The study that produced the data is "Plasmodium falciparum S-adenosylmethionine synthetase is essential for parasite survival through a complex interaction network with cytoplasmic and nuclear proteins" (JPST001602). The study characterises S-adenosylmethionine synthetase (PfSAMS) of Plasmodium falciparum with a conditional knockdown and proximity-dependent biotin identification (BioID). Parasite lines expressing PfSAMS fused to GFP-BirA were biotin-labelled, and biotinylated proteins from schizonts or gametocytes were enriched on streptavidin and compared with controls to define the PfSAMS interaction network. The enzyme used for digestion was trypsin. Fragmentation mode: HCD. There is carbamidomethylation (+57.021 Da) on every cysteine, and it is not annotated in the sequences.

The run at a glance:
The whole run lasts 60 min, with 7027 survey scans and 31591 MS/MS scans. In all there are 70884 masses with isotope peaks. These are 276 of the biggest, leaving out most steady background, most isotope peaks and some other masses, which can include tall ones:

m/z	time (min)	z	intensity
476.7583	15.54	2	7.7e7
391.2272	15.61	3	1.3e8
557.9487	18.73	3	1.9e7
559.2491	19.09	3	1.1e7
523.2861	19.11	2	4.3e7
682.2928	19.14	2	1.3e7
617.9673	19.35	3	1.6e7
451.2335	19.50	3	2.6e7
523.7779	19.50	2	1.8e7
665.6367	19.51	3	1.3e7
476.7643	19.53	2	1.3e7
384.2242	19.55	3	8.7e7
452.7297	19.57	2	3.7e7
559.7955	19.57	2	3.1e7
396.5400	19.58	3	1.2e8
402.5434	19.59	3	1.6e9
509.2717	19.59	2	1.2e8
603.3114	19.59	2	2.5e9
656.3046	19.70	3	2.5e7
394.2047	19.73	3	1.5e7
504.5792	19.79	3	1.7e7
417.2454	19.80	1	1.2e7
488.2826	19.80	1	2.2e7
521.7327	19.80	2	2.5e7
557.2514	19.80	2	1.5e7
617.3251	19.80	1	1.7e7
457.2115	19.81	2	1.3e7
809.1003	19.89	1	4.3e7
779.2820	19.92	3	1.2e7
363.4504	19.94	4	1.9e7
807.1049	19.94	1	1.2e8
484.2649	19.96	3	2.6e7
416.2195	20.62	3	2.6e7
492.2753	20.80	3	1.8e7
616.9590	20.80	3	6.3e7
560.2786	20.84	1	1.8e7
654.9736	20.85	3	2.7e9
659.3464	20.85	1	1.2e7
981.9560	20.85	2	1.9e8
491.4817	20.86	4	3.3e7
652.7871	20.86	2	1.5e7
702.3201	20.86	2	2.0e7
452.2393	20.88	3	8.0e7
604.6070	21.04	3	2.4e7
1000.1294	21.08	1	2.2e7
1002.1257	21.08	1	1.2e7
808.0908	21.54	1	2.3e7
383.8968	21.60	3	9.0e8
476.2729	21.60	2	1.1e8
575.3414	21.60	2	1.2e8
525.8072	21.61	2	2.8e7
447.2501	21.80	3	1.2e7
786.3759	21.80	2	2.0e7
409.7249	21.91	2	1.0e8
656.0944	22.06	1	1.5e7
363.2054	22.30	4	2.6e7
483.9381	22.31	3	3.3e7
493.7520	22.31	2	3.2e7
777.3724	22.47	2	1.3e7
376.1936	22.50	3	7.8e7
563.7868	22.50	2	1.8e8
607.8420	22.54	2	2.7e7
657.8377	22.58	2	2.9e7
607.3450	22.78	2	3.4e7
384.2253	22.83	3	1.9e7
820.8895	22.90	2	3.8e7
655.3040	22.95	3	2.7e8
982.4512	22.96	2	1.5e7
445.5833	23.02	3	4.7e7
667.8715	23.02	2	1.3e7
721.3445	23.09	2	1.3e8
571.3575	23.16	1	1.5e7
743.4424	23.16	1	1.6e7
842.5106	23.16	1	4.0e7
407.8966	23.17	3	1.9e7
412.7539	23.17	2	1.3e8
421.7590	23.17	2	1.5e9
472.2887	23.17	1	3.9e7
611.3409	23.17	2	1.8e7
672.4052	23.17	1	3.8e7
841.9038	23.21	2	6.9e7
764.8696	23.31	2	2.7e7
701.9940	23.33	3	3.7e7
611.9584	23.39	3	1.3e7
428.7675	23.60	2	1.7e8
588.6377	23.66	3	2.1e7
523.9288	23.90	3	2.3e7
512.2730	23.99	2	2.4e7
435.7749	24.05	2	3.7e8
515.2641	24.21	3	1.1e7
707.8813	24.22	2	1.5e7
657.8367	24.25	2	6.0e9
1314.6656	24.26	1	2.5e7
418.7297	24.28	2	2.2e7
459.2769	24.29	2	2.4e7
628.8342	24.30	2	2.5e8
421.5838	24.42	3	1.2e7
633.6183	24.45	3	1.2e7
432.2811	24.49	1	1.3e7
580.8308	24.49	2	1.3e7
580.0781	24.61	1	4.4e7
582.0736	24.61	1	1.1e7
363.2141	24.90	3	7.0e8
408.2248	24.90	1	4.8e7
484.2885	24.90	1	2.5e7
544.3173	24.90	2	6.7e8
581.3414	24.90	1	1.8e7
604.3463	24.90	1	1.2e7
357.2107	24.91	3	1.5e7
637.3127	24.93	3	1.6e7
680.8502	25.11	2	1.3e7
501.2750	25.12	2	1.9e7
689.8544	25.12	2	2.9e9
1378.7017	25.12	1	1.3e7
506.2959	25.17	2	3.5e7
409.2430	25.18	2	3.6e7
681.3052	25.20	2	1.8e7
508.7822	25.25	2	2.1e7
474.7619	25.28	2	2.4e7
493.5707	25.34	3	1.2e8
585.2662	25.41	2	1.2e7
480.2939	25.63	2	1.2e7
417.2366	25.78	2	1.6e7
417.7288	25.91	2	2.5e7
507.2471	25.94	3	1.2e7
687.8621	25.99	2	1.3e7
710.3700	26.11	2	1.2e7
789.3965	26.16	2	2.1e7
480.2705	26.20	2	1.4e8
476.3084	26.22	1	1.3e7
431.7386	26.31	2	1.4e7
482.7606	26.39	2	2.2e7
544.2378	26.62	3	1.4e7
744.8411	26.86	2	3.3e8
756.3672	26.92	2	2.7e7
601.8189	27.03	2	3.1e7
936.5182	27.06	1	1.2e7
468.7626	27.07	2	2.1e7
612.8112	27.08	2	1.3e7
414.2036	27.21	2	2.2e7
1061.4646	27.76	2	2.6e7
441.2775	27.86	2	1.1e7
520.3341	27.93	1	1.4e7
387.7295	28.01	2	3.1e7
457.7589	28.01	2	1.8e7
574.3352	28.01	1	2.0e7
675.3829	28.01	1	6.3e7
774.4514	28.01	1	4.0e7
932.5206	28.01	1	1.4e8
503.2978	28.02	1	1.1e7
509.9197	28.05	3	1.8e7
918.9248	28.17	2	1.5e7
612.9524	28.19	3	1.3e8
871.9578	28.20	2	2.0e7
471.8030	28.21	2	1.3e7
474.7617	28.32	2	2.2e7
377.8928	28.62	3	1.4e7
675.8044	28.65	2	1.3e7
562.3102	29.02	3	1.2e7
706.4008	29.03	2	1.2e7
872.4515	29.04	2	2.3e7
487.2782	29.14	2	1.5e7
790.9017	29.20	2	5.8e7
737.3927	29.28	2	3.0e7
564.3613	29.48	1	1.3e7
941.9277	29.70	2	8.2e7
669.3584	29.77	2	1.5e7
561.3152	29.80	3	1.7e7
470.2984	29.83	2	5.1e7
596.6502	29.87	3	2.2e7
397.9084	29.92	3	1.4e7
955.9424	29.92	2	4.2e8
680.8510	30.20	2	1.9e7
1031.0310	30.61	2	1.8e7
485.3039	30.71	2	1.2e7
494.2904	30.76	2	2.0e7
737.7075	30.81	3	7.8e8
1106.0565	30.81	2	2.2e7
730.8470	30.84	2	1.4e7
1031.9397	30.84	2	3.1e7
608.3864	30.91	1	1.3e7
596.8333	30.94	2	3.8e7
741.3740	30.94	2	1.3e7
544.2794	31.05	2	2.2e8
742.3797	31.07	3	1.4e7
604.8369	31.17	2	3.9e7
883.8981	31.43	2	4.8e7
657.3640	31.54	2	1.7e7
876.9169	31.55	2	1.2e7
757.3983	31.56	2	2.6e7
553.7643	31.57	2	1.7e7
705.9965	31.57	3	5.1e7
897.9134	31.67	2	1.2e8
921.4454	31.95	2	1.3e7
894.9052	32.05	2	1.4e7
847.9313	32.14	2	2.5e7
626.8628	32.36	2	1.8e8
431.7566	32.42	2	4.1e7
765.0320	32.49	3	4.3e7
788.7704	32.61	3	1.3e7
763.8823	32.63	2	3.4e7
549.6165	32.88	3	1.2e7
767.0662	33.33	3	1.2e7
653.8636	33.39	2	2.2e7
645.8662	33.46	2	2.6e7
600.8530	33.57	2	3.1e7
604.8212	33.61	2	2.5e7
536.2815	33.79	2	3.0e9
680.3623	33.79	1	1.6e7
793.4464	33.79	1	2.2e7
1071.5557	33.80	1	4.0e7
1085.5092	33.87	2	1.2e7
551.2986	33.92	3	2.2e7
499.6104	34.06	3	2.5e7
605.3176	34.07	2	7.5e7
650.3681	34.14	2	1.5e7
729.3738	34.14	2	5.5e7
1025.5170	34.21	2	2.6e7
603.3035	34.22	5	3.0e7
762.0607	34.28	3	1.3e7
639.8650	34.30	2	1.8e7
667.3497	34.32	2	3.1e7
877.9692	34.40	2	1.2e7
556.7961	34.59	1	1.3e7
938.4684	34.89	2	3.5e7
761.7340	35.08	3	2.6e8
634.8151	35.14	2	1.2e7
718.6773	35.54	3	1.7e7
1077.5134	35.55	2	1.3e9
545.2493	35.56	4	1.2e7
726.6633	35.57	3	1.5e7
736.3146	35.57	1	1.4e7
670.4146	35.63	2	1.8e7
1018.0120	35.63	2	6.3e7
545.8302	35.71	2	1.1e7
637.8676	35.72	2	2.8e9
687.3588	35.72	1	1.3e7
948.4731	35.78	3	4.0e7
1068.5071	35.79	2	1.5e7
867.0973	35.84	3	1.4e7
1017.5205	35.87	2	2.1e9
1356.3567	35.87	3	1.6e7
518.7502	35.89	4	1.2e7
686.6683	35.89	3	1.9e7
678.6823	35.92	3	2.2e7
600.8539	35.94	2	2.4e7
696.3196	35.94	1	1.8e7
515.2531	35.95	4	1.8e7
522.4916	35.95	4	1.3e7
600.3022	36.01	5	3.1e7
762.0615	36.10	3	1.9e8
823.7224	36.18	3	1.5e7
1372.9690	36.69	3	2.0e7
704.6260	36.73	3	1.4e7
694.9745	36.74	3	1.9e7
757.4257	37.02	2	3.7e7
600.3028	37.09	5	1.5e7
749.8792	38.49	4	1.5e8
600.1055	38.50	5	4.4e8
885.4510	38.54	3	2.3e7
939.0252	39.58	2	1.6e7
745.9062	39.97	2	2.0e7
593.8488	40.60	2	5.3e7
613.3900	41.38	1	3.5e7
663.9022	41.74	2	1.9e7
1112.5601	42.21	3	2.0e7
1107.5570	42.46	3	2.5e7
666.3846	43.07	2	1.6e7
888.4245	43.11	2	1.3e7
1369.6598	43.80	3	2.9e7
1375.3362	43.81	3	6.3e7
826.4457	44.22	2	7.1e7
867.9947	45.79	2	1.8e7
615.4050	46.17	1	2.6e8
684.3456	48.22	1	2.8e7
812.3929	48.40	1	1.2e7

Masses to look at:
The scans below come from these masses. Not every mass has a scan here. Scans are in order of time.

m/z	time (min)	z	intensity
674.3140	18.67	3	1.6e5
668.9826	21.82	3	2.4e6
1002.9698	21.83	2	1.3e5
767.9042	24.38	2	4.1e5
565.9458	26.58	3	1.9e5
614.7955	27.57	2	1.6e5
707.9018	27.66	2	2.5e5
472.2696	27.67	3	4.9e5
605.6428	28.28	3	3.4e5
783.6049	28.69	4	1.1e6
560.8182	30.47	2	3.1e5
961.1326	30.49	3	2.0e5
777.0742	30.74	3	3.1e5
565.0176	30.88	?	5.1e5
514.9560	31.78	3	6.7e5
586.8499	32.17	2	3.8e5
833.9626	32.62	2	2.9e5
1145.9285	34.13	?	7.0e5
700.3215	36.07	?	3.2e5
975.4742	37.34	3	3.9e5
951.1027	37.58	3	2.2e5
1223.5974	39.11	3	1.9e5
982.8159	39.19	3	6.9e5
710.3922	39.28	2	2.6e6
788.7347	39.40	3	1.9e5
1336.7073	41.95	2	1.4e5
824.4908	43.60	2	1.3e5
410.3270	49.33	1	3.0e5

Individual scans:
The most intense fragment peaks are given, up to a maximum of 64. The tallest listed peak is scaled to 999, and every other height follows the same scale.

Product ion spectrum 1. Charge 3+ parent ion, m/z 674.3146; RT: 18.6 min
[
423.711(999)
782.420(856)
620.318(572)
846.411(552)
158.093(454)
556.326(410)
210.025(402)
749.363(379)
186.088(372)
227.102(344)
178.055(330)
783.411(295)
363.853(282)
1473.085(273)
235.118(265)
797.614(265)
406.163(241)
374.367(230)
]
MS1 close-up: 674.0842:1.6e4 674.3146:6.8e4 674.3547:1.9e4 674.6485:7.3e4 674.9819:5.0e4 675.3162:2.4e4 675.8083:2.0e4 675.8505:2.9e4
Candidates:
- NADNKELTSSDPEGQIM[+15.9949]R (60%)
Peak labels: y5 at 620.318 | y6 at 749.363 | y7 at 846.411 | y7(2+) at 423.711 | b2 at 186.088 | y7-CH4SO at 782.420 | a2 at 158.093 | int(PE) at 227.102

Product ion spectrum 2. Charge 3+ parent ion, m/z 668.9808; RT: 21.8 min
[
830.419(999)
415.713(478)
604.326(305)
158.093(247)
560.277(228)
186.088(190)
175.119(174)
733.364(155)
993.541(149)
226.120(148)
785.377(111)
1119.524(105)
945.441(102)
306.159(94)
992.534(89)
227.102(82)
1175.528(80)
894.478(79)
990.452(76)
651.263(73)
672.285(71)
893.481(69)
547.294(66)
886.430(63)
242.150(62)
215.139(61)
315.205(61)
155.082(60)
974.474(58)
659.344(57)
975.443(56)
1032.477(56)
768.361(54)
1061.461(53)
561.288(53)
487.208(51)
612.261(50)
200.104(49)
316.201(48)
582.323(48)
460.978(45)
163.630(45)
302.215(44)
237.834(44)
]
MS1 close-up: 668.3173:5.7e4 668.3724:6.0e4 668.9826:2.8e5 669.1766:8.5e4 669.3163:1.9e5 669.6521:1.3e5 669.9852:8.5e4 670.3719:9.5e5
Candidates:
- NADNKELTSSDPEGQIMR (99%)
Peak labels: y1 at 175.119 | y2 at 306.159 | y4 at 547.294 | y5 at 604.326 | y6 at 733.364 | y7 at 830.419 | y7(2+) at 415.713 | y8 at 945.441 | y9 at 1032.477 | y10 at 1119.524 | b2 at 186.088 | b6 at 672.285 | b7 at 785.377 | b8 at 886.430 | b11 at 1175.528 | b7-NH3 at 768.361 | a2 at 158.093 | int(LT) at 215.139 | int(PE) at 227.102 | int(QI) at 242.150

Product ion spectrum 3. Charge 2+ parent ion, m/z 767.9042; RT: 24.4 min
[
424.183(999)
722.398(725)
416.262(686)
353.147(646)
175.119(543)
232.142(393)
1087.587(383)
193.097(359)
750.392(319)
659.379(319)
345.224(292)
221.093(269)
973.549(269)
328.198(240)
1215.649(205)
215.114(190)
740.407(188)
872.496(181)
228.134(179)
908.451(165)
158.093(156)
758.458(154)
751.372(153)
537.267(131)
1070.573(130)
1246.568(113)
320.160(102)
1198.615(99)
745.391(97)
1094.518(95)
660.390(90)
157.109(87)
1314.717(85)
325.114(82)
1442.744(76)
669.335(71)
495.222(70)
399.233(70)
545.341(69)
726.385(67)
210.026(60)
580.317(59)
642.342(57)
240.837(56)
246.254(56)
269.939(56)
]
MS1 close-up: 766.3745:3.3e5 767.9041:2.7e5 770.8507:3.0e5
Candidates:
- GYVQNTNVNTVIGR (99%)
Peak labels: y1 at 175.119 | y2 at 232.142 | y3 at 345.224 | y5 at 545.341 | y6 at 659.379 | y7 at 758.458 | y8 at 872.496 | y9 at 973.549 | y10 at 1087.587 | y11 at 1215.649 | y12 at 1314.717 | b2 at 221.093 | b3 at 320.160 | y1-H2O at 157.109 | y1-NH3 at 158.093 | y2-NH3 at 215.114 | y3-NH3 at 328.198 | y10-NH3 at 1070.573 | y11-NH3 at 1198.615 | a2 at 193.097 | int(VQ) at 228.134

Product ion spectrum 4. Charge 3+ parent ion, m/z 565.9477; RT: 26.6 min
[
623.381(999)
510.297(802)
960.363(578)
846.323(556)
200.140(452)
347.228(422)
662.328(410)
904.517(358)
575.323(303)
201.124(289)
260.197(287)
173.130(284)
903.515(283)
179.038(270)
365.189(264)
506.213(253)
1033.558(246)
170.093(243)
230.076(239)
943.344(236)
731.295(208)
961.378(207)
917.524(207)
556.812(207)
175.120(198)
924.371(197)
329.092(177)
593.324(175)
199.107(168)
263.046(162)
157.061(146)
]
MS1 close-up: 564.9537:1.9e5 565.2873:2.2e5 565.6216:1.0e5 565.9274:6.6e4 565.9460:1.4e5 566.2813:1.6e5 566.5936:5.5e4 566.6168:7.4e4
Candidates:
- TDRDENDNIIYSLK (99%)
Peak labels: y2 at 260.197 | y3 at 347.228 | y4 at 510.297 | y5 at 623.381 | y11(2+) at 662.328 | b6 at 731.295 | b7 at 846.323 | b8 at 960.363 | b8-NH3 at 943.344 | int(SL-CO) at 173.130 | int(SL) at 201.124 | int(ND) at 230.076

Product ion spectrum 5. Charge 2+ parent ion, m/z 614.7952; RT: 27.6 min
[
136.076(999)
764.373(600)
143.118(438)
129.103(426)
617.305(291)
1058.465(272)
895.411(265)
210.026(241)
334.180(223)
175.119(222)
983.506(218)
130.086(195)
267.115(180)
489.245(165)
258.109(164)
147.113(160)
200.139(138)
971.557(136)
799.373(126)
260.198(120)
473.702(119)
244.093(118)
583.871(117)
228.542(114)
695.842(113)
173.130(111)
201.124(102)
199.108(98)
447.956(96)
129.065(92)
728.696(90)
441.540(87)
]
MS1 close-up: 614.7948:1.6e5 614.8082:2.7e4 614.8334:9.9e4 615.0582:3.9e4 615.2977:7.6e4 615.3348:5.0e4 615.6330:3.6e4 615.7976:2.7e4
Candidates:
- GIYMFQANER (99%)
Peak labels: y1 at 175.119 | y4 at 489.245 | y5 at 617.305 | y6 at 764.373 | y7 at 895.411 | y8 at 1058.465 | b3 at 334.180 | a2 at 143.118 | int(NE) at 244.093 | imm. Y at 136.076

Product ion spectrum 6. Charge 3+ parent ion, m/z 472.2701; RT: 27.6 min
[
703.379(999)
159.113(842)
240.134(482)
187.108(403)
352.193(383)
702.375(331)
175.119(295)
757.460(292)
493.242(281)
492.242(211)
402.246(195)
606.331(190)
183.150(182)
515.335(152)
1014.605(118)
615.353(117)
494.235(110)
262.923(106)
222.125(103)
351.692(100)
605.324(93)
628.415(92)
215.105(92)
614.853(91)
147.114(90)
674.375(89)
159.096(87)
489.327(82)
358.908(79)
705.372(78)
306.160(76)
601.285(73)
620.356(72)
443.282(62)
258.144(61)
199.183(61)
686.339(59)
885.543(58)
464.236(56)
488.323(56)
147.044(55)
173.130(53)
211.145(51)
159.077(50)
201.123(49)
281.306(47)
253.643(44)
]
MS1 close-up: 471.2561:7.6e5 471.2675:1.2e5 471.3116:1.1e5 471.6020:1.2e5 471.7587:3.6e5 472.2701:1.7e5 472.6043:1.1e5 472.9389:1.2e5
Candidates:
- SVDVEKELILNR (99%)
Peak labels: y1 at 175.119 | y3 at 402.246 | y4 at 515.335 | y5 at 628.415 | y6 at 757.460 | y7 at 885.543 | y7(2+) at 443.282 | y8 at 1014.605 | y10(2+) at 614.853 | b2 at 187.108 | y10-NH3(2+) at 606.331 | a2 at 159.113 | y10(2+)+i at 615.353

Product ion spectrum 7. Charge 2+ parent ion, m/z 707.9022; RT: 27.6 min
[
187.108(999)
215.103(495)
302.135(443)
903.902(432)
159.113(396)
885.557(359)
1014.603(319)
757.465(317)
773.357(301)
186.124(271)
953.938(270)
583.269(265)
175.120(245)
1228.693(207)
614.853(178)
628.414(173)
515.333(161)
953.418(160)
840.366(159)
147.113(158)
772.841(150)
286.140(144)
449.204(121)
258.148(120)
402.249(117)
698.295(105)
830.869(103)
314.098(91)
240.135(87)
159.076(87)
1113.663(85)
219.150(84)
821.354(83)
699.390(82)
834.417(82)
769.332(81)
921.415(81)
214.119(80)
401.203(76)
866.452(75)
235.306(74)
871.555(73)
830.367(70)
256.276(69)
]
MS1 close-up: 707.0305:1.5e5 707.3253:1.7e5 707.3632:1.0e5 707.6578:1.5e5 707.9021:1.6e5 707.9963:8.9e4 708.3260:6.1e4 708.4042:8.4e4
The same neutral mass as scan 6, in a different charge state and at about the same time. The peaks in common include that scan's y1, y3, y4, y5, y6, y7, y8 and y10(2+).
Candidates:
- SVDVEKELILNR (99%)
Peak labels: y1 at 175.120 | y3 at 402.249 | y4 at 515.333 | y5 at 628.414 | y6 at 757.465 | y7 at 885.557 | y8 at 1014.603 | y9 at 1113.663 | y10 at 1228.693 | y10(2+) at 614.853 | b2 at 187.108 | b3 at 302.135 | b4 at 401.203 | a2 at 159.113 | precursor-NH3(2+) at 699.390 | int(EK-H2O) at 240.135 | int(EK) at 258.148
Probable co-eluting peptide: DVVFDERYQQAADTCFR [z=3] - b2 at 215.103 | y4 at 583.269 | y5 at 698.295 | y6 at 769.332 | y7 at 840.366

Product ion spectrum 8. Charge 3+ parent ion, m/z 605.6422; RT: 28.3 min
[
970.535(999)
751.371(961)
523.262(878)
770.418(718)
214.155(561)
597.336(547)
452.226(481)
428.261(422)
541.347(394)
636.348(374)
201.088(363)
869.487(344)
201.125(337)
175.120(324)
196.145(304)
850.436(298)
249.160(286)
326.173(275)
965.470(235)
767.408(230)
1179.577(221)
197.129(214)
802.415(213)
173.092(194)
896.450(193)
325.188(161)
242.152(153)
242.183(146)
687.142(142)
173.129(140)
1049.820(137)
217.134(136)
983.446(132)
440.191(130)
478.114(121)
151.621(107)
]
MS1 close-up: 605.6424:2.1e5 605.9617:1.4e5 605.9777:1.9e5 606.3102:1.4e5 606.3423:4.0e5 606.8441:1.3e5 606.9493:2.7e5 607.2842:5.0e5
Candidates:
- IKVVCDSYVDLAYNR (99%)
Peak labels: y1 at 175.120 | y3 at 452.226 | y4 at 523.262 | y5 at 636.348 | y6 at 751.371 | y7 at 850.436 | b2 at 242.183 | b7 at 802.415 | b8 at 965.470 | b10 at 1179.577

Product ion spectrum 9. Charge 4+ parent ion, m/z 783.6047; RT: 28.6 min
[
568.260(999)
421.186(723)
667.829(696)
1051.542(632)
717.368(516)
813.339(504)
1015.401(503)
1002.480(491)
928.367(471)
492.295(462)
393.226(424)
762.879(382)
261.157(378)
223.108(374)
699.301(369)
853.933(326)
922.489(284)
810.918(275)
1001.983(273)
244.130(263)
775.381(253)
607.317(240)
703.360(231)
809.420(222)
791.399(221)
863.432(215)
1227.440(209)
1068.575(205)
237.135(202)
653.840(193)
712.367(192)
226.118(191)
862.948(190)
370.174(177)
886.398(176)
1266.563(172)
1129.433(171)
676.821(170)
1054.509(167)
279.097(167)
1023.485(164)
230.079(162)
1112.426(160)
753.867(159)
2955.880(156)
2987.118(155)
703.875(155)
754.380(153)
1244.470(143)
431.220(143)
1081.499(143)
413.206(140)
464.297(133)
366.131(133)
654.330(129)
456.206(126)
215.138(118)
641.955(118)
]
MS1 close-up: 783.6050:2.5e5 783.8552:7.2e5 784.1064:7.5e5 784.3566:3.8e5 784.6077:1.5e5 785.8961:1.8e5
Candidates:
- GVVHVDTTLEKEDTLSYDNSDNMFCNK (99%)
Peak labels: y2 at 261.157 | y3 at 421.186 | y4 at 568.260 | y5 at 699.301 | y6 at 813.339 | y7 at 928.367 | y8 at 1015.401 | y9 at 1129.433 | y10 at 1244.470 | b4 at 393.226 | b5 at 492.295 | b6 at 607.317 | b8 at 809.420 | b9 at 922.489 | b10 at 1051.542 | b13(2+) at 712.367 | b14(2+) at 762.879 | b16(2+) at 862.948 | b18(2+) at 1001.983 | y2-NH3 at 244.130 | y9-NH3 at 1112.426 | y10-NH3 at 1227.440 | b8-H2O at 791.399 | b13-H2O(2+) at 703.360 | b14-H2O(2+) at 753.867 | b14-NH3(2+) at 754.380 | b15-NH3(2+) at 810.918 | b16-H2O(2+) at 853.933 | a5 at 464.297 | int(TL) at 215.138 | int(DN) at 230.079 | int(VH) at 237.135 | int(YD) at 279.097 | int(SYD) at 366.131 | b18(2+)+i at 1002.480

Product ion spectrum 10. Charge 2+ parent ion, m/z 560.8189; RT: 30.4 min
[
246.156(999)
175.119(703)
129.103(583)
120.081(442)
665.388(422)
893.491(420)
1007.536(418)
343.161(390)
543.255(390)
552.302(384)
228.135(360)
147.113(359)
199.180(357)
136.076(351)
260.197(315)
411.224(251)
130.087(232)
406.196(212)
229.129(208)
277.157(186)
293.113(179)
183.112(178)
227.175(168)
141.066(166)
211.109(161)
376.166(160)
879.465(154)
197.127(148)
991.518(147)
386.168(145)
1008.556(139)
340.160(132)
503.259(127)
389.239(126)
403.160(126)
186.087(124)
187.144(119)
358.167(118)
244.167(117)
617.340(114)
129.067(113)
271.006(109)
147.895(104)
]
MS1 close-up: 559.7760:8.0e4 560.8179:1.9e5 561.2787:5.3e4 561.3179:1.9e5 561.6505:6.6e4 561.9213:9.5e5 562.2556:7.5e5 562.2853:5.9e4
Candidates:
- INDIIYEIK (99%)
Peak labels: y1 at 147.113 | y2 at 260.197 | y3 at 389.239 | y4 at 552.302 | y5 at 665.388 | y7 at 893.491 | y8 at 1007.536 | b2 at 228.135 | b3 at 343.161 | y1-H2O at 129.103 | y1-NH3 at 130.087 | b2-NH3 at 211.109 | int(IYE) at 406.196 | imm. Y at 136.076

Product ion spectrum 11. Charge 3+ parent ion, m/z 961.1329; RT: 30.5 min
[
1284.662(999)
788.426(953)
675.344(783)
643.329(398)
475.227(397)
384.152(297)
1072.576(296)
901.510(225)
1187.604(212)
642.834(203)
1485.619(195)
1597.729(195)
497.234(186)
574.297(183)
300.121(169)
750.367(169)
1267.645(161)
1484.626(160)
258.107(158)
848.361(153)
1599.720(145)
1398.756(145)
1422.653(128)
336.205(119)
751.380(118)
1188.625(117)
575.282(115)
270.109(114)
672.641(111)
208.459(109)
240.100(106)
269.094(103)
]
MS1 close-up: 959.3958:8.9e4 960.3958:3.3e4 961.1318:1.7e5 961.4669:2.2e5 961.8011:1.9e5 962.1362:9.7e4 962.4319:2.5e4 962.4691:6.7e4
Candidates:
- TSEQSSDIEKSYELPDGNIITVGNER (90%)
Peak labels: y4 at 475.227 | y5 at 574.297 | y6 at 675.344 | y7 at 788.426 | y8 at 901.510 | y10 at 1072.576 | y11 at 1187.604 | y12 at 1284.662 | y12(2+) at 642.834 | b8 at 848.361 | b13 at 1484.626 | b14 at 1597.729 | y12-NH3 at 1267.645 | b3-H2O at 300.121 | int(EQ-H2O) at 240.100 | int(EQ) at 258.107 | int(PDG) at 270.109 | int(PDGN) at 384.152 | int(PDGNI) at 497.234 | b13+i at 1485.619

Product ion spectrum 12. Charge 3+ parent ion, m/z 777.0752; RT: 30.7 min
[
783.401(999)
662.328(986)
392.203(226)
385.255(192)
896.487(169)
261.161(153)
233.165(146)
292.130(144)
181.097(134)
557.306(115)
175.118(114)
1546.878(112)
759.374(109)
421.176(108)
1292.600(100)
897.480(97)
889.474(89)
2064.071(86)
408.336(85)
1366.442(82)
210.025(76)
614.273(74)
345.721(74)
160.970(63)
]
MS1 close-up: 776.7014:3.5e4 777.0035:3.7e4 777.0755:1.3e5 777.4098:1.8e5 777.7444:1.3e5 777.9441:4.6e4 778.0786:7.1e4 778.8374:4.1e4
Candidates:
- YQEIKVQELSSQLPEGDIPR (90%)
Peak labels: y1 at 175.118 | y3 at 385.255 | y5 at 557.306 | y7 at 783.401 | y7(2+) at 392.203 | y8 at 896.487 | b2 at 292.130 | b3 at 421.176 | b7 at 889.474

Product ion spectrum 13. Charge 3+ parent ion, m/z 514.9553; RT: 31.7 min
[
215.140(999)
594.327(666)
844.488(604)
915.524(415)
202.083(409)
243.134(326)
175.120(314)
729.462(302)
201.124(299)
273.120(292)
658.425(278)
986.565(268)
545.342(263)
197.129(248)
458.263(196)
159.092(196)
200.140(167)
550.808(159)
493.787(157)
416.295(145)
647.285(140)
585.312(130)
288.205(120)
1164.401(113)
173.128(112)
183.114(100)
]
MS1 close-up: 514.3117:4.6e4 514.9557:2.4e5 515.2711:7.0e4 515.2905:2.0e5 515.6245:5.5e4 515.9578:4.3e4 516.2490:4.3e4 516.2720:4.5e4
Candidates:
- ELISNAADALEKIR (99%)
Peak labels: y1 at 175.120 | y2 at 288.205 | y3 at 416.295 | y4 at 545.342 | y5 at 658.425 | y6 at 729.462 | y7 at 844.488 | y8 at 915.524 | y8(2+) at 458.263 | y9 at 986.565 | y9(2+) at 493.787 | y10(2+) at 550.808 | y11(2+) at 594.327 | b2 at 243.134 | y3-NH3(2+) at 200.140 | y11-H2O(2+) at 585.312 | a2 at 215.140 | int(IS-CO) at 173.128 | int(IS-H2O) at 183.114 | int(IS) at 201.124 | int(SN) at 202.083 | int(SNA) at 273.120

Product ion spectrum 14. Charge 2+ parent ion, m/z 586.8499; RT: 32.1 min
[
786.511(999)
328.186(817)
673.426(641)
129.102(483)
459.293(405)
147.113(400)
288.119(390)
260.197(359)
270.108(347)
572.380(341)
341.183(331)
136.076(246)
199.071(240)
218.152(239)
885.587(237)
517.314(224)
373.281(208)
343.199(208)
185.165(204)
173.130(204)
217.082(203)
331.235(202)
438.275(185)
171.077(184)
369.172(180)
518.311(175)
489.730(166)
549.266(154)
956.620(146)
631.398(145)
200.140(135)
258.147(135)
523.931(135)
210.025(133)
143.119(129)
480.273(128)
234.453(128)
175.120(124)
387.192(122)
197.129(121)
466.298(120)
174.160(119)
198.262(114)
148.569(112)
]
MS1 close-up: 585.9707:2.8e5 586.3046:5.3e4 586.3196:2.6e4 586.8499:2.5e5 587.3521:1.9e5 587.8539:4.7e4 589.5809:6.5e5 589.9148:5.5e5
Candidates:
- ESAVLTLGAIAK (99%)
Peak labels: y1 at 147.113 | y2 at 218.152 | y3 at 331.235 | y5 at 459.293 | y6 at 572.380 | y7 at 673.426 | y8 at 786.511 | y9 at 885.587 | y10 at 956.620 | b2 at 217.082 | b3 at 288.119 | b4 at 387.192 | y1-H2O at 129.102 | y2-H2O at 200.140 | b2-H2O at 199.071 | b3-H2O at 270.108 | b4-H2O at 369.172 | int(SAV) at 258.147 | int(TLGA) at 343.199

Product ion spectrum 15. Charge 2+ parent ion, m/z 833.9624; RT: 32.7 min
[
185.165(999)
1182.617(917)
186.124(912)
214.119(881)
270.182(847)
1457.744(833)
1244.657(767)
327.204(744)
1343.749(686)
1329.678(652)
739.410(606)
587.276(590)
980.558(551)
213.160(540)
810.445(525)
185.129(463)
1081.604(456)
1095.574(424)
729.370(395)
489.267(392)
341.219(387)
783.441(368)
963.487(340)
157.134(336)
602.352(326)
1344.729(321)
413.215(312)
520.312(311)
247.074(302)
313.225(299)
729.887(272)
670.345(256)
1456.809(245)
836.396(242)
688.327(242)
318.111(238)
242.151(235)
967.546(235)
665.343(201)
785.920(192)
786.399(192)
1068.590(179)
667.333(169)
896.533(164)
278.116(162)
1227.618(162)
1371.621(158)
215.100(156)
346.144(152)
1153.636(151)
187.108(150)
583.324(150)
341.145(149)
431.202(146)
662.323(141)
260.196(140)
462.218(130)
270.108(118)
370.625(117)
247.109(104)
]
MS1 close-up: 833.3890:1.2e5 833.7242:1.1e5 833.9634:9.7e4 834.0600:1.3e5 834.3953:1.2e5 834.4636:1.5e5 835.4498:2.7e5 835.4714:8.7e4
Candidates: none found

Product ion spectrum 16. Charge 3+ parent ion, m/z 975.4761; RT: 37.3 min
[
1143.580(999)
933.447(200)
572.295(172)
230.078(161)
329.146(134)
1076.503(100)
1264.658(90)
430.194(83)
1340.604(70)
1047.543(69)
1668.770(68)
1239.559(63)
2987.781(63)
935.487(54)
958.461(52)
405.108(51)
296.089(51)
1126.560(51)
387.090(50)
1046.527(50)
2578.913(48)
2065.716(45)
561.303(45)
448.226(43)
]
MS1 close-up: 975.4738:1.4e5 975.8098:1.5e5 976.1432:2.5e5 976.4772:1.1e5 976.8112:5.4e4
Candidates:
- NDVTYTKLDTIECDIPINEELSWR (90%)
Peak labels: y3 at 448.226 | y7 at 933.447 | y8 at 1046.527 | y9 at 1143.580 | y9(2+) at 572.295 | b2 at 230.078 | b3 at 329.146 | b4 at 430.194 | b8 at 935.487 | b11 at 1264.658 | b14 at 1668.770 | y9-NH3 at 1126.560 | int(ECD) at 405.108

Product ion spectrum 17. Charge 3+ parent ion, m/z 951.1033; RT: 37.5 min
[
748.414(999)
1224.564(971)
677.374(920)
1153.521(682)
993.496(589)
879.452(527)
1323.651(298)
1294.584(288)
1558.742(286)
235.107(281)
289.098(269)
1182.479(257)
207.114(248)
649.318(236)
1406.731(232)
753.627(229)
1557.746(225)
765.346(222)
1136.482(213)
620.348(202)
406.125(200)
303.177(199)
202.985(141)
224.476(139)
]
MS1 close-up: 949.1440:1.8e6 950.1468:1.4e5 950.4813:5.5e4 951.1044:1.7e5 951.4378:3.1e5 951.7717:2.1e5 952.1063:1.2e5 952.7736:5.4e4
Candidates:
- YDKLEDECQISFVACNMAGGFLQR (90%)
Peak labels: y2 at 303.177 | y5 at 620.348 | y6 at 677.374 | y7 at 748.414 | y8 at 879.452 | y9 at 993.496 | y10 at 1153.521 | y11 at 1224.564 | y12 at 1323.651 | y14 at 1557.746 | b5 at 649.318 | b10 at 1294.584 | y10-NH3 at 1136.482 | int(SF-CO) at 207.114 | int(SF) at 235.107 | int(CQ) at 289.098 | int(CNM) at 406.125 | y14+i at 1558.742

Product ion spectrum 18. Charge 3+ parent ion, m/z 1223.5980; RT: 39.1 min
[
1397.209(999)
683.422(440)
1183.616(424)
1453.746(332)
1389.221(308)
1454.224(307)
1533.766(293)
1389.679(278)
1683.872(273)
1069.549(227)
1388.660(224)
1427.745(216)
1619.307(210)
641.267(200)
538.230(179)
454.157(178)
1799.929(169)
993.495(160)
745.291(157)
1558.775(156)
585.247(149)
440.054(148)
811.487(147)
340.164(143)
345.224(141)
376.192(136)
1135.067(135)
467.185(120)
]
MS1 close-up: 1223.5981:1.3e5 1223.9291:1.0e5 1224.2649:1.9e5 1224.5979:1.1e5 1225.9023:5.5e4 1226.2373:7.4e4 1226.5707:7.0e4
Candidates:
- ESDTGLCLPNQWDLQLDKQMLNEEQPLQVAR (90%)
Peak labels: y3 at 345.224 | y6 at 683.422 | y7 at 811.487 | y9 at 1069.549 | y10 at 1183.616 | y12 at 1427.745 | y14 at 1683.872 | y23(2+) at 1397.209 | y24(2+) at 1453.746 | y25(2+) at 1533.766 | b6-H2O at 585.247 | b7-H2O at 745.291 | int(PNQ) at 340.164 | int(PNQWD) at 641.267

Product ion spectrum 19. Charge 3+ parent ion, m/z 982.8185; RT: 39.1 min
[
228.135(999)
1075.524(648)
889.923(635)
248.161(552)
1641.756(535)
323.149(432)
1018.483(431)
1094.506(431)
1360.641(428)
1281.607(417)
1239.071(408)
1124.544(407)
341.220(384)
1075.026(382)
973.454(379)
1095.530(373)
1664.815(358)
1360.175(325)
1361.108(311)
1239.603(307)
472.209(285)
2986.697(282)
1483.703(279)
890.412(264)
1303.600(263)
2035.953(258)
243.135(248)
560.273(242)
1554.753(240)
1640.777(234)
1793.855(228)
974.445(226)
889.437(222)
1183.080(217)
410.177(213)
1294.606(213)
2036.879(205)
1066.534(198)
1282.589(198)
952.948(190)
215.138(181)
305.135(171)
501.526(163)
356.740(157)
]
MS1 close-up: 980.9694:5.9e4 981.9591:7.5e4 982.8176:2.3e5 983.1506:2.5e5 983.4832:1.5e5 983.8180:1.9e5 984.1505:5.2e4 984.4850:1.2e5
Candidates:
- NILENDVLNQETEEEMEKQVEAITK (90%)
Peak labels: y2 at 248.161 | y14 at 1664.815 | y15 at 1793.855 | y17 at 2035.953 | y17(2+) at 1018.483 | y18(2+) at 1075.026 | y19(2+) at 1124.544 | y21(2+) at 1239.071 | y22(2+) at 1303.600 | y23(2+) at 1360.175 | b2 at 228.135 | b3 at 341.220 | b14 at 1641.756 | y16-NH3(2+) at 952.948 | y22-H2O(2+) at 1294.606 | int(IT) at 215.138 | int(LE) at 243.135 | y18(2+)+i at 1075.524

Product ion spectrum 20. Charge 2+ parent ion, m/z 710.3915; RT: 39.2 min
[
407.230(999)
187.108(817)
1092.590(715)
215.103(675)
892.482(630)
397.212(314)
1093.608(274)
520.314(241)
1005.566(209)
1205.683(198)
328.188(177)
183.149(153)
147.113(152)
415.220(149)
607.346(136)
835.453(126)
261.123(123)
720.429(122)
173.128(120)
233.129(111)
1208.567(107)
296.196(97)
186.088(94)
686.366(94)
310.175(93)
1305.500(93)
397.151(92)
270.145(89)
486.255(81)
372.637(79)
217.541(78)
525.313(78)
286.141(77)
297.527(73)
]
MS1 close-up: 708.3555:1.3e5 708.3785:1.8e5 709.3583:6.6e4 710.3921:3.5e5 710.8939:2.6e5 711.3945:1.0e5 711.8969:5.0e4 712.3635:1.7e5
Candidates:
- DVISLGDLSLPYK (99%)
Peak labels: y1 at 147.113 | y2 at 310.175 | y3 at 407.230 | y4 at 520.314 | y5 at 607.346 | y6 at 720.429 | y7 at 835.453 | y8 at 892.482 | y9 at 1005.566 | y10 at 1092.590 | y11 at 1205.683 | b2 at 215.103 | b3 at 328.188 | b4 at 415.220 | b4-H2O at 397.212 | a2 at 187.108 | int(PY-CO) at 233.129 | int(PY) at 261.123 | int(LGD) at 286.141

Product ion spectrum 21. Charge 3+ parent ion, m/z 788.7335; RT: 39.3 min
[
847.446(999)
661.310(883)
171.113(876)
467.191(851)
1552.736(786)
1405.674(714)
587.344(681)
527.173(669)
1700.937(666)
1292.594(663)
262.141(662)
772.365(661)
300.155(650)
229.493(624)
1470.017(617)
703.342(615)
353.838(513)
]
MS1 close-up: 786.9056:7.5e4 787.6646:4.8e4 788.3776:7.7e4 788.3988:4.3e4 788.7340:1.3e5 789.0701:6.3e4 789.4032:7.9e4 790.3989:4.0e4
Candidates:
- GLLGEEVLFLNDCVGKEVEDK via the M+1 peak (90%)
Peak labels: y2 at 262.141 | y11 at 1292.594 | y12 at 1405.674 | y12(2+) at 703.342 | y13 at 1552.736 | b2 at 171.113 | int(LGE) at 300.155

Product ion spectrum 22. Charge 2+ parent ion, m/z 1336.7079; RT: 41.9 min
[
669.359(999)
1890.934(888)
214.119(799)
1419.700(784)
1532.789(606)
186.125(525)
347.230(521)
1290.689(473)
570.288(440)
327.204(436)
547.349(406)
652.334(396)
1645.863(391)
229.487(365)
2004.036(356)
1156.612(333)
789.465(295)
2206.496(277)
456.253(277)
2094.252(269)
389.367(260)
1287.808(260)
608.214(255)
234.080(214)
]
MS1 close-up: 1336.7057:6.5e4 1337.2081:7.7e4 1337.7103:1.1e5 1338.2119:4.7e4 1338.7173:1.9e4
Candidates:
- NVIDQVIGSTLIESNNADEITVTVK (90%)
Peak labels: y3 at 347.230 | y5 at 547.349 | y7 at 789.465 | y13 at 1419.700 | y14 at 1532.789 | y15 at 1645.863 | y19 at 2004.036 | b2 at 214.119 | b3 at 327.204 | b5 at 570.288 | b6 at 669.359 | b6-NH3 at 652.334 | a2 at 186.125

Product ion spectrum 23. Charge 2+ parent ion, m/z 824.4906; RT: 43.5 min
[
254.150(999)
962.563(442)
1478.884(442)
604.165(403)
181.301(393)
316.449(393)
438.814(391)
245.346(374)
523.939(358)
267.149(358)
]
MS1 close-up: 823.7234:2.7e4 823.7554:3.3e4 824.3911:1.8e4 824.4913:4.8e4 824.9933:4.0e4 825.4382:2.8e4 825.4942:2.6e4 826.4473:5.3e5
Candidates:
- LSAITSLVFANVIATK (60%)
Peak labels: y9 at 962.563 | b3-H2O at 254.150

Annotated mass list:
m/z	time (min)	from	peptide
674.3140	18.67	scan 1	NADNKELTSSDPEGQIM[+15.9949]R (uncertain)
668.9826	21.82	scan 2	NADNKELTSSDPEGQIMR
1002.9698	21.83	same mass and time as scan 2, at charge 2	NADNKELTSSDPEGQIMR
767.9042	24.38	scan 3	GYVQNTNVNTVIGR
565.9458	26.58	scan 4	TDRDENDNIIYSLK
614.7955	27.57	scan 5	GIYMFQANER
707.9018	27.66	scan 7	SVDVEKELILNR
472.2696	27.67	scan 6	SVDVEKELILNR
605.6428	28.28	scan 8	IKVVCDSYVDLAYNR
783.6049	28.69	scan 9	GVVHVDTTLEKEDTLSYDNSDNMFCNK
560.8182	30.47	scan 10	INDIIYEIK
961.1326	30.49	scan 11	TSEQSSDIEKSYELPDGNIITVGNER
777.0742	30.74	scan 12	YQEIKVQELSSQLPEGDIPR
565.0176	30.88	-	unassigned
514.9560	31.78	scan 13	ELISNAADALEKIR
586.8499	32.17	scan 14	ESAVLTLGAIAK
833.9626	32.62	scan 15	unassigned
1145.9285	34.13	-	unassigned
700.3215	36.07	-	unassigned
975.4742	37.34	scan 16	NDVTYTKLDTIECDIPINEELSWR
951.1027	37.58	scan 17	YDKLEDECQISFVACNMAGGFLQR
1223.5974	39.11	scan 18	ESDTGLCLPNQWDLQLDKQMLNEEQPLQVAR
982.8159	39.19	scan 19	NILENDVLNQETEEEMEKQVEAITK
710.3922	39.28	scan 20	DVISLGDLSLPYK
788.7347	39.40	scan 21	GLLGEEVLFLNDCVGKEVEDK via the M+1 peak
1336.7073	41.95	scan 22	NVIDQVIGSTLIESNNADEITVTVK
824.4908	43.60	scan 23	LSAITSLVFANVIATK (uncertain)
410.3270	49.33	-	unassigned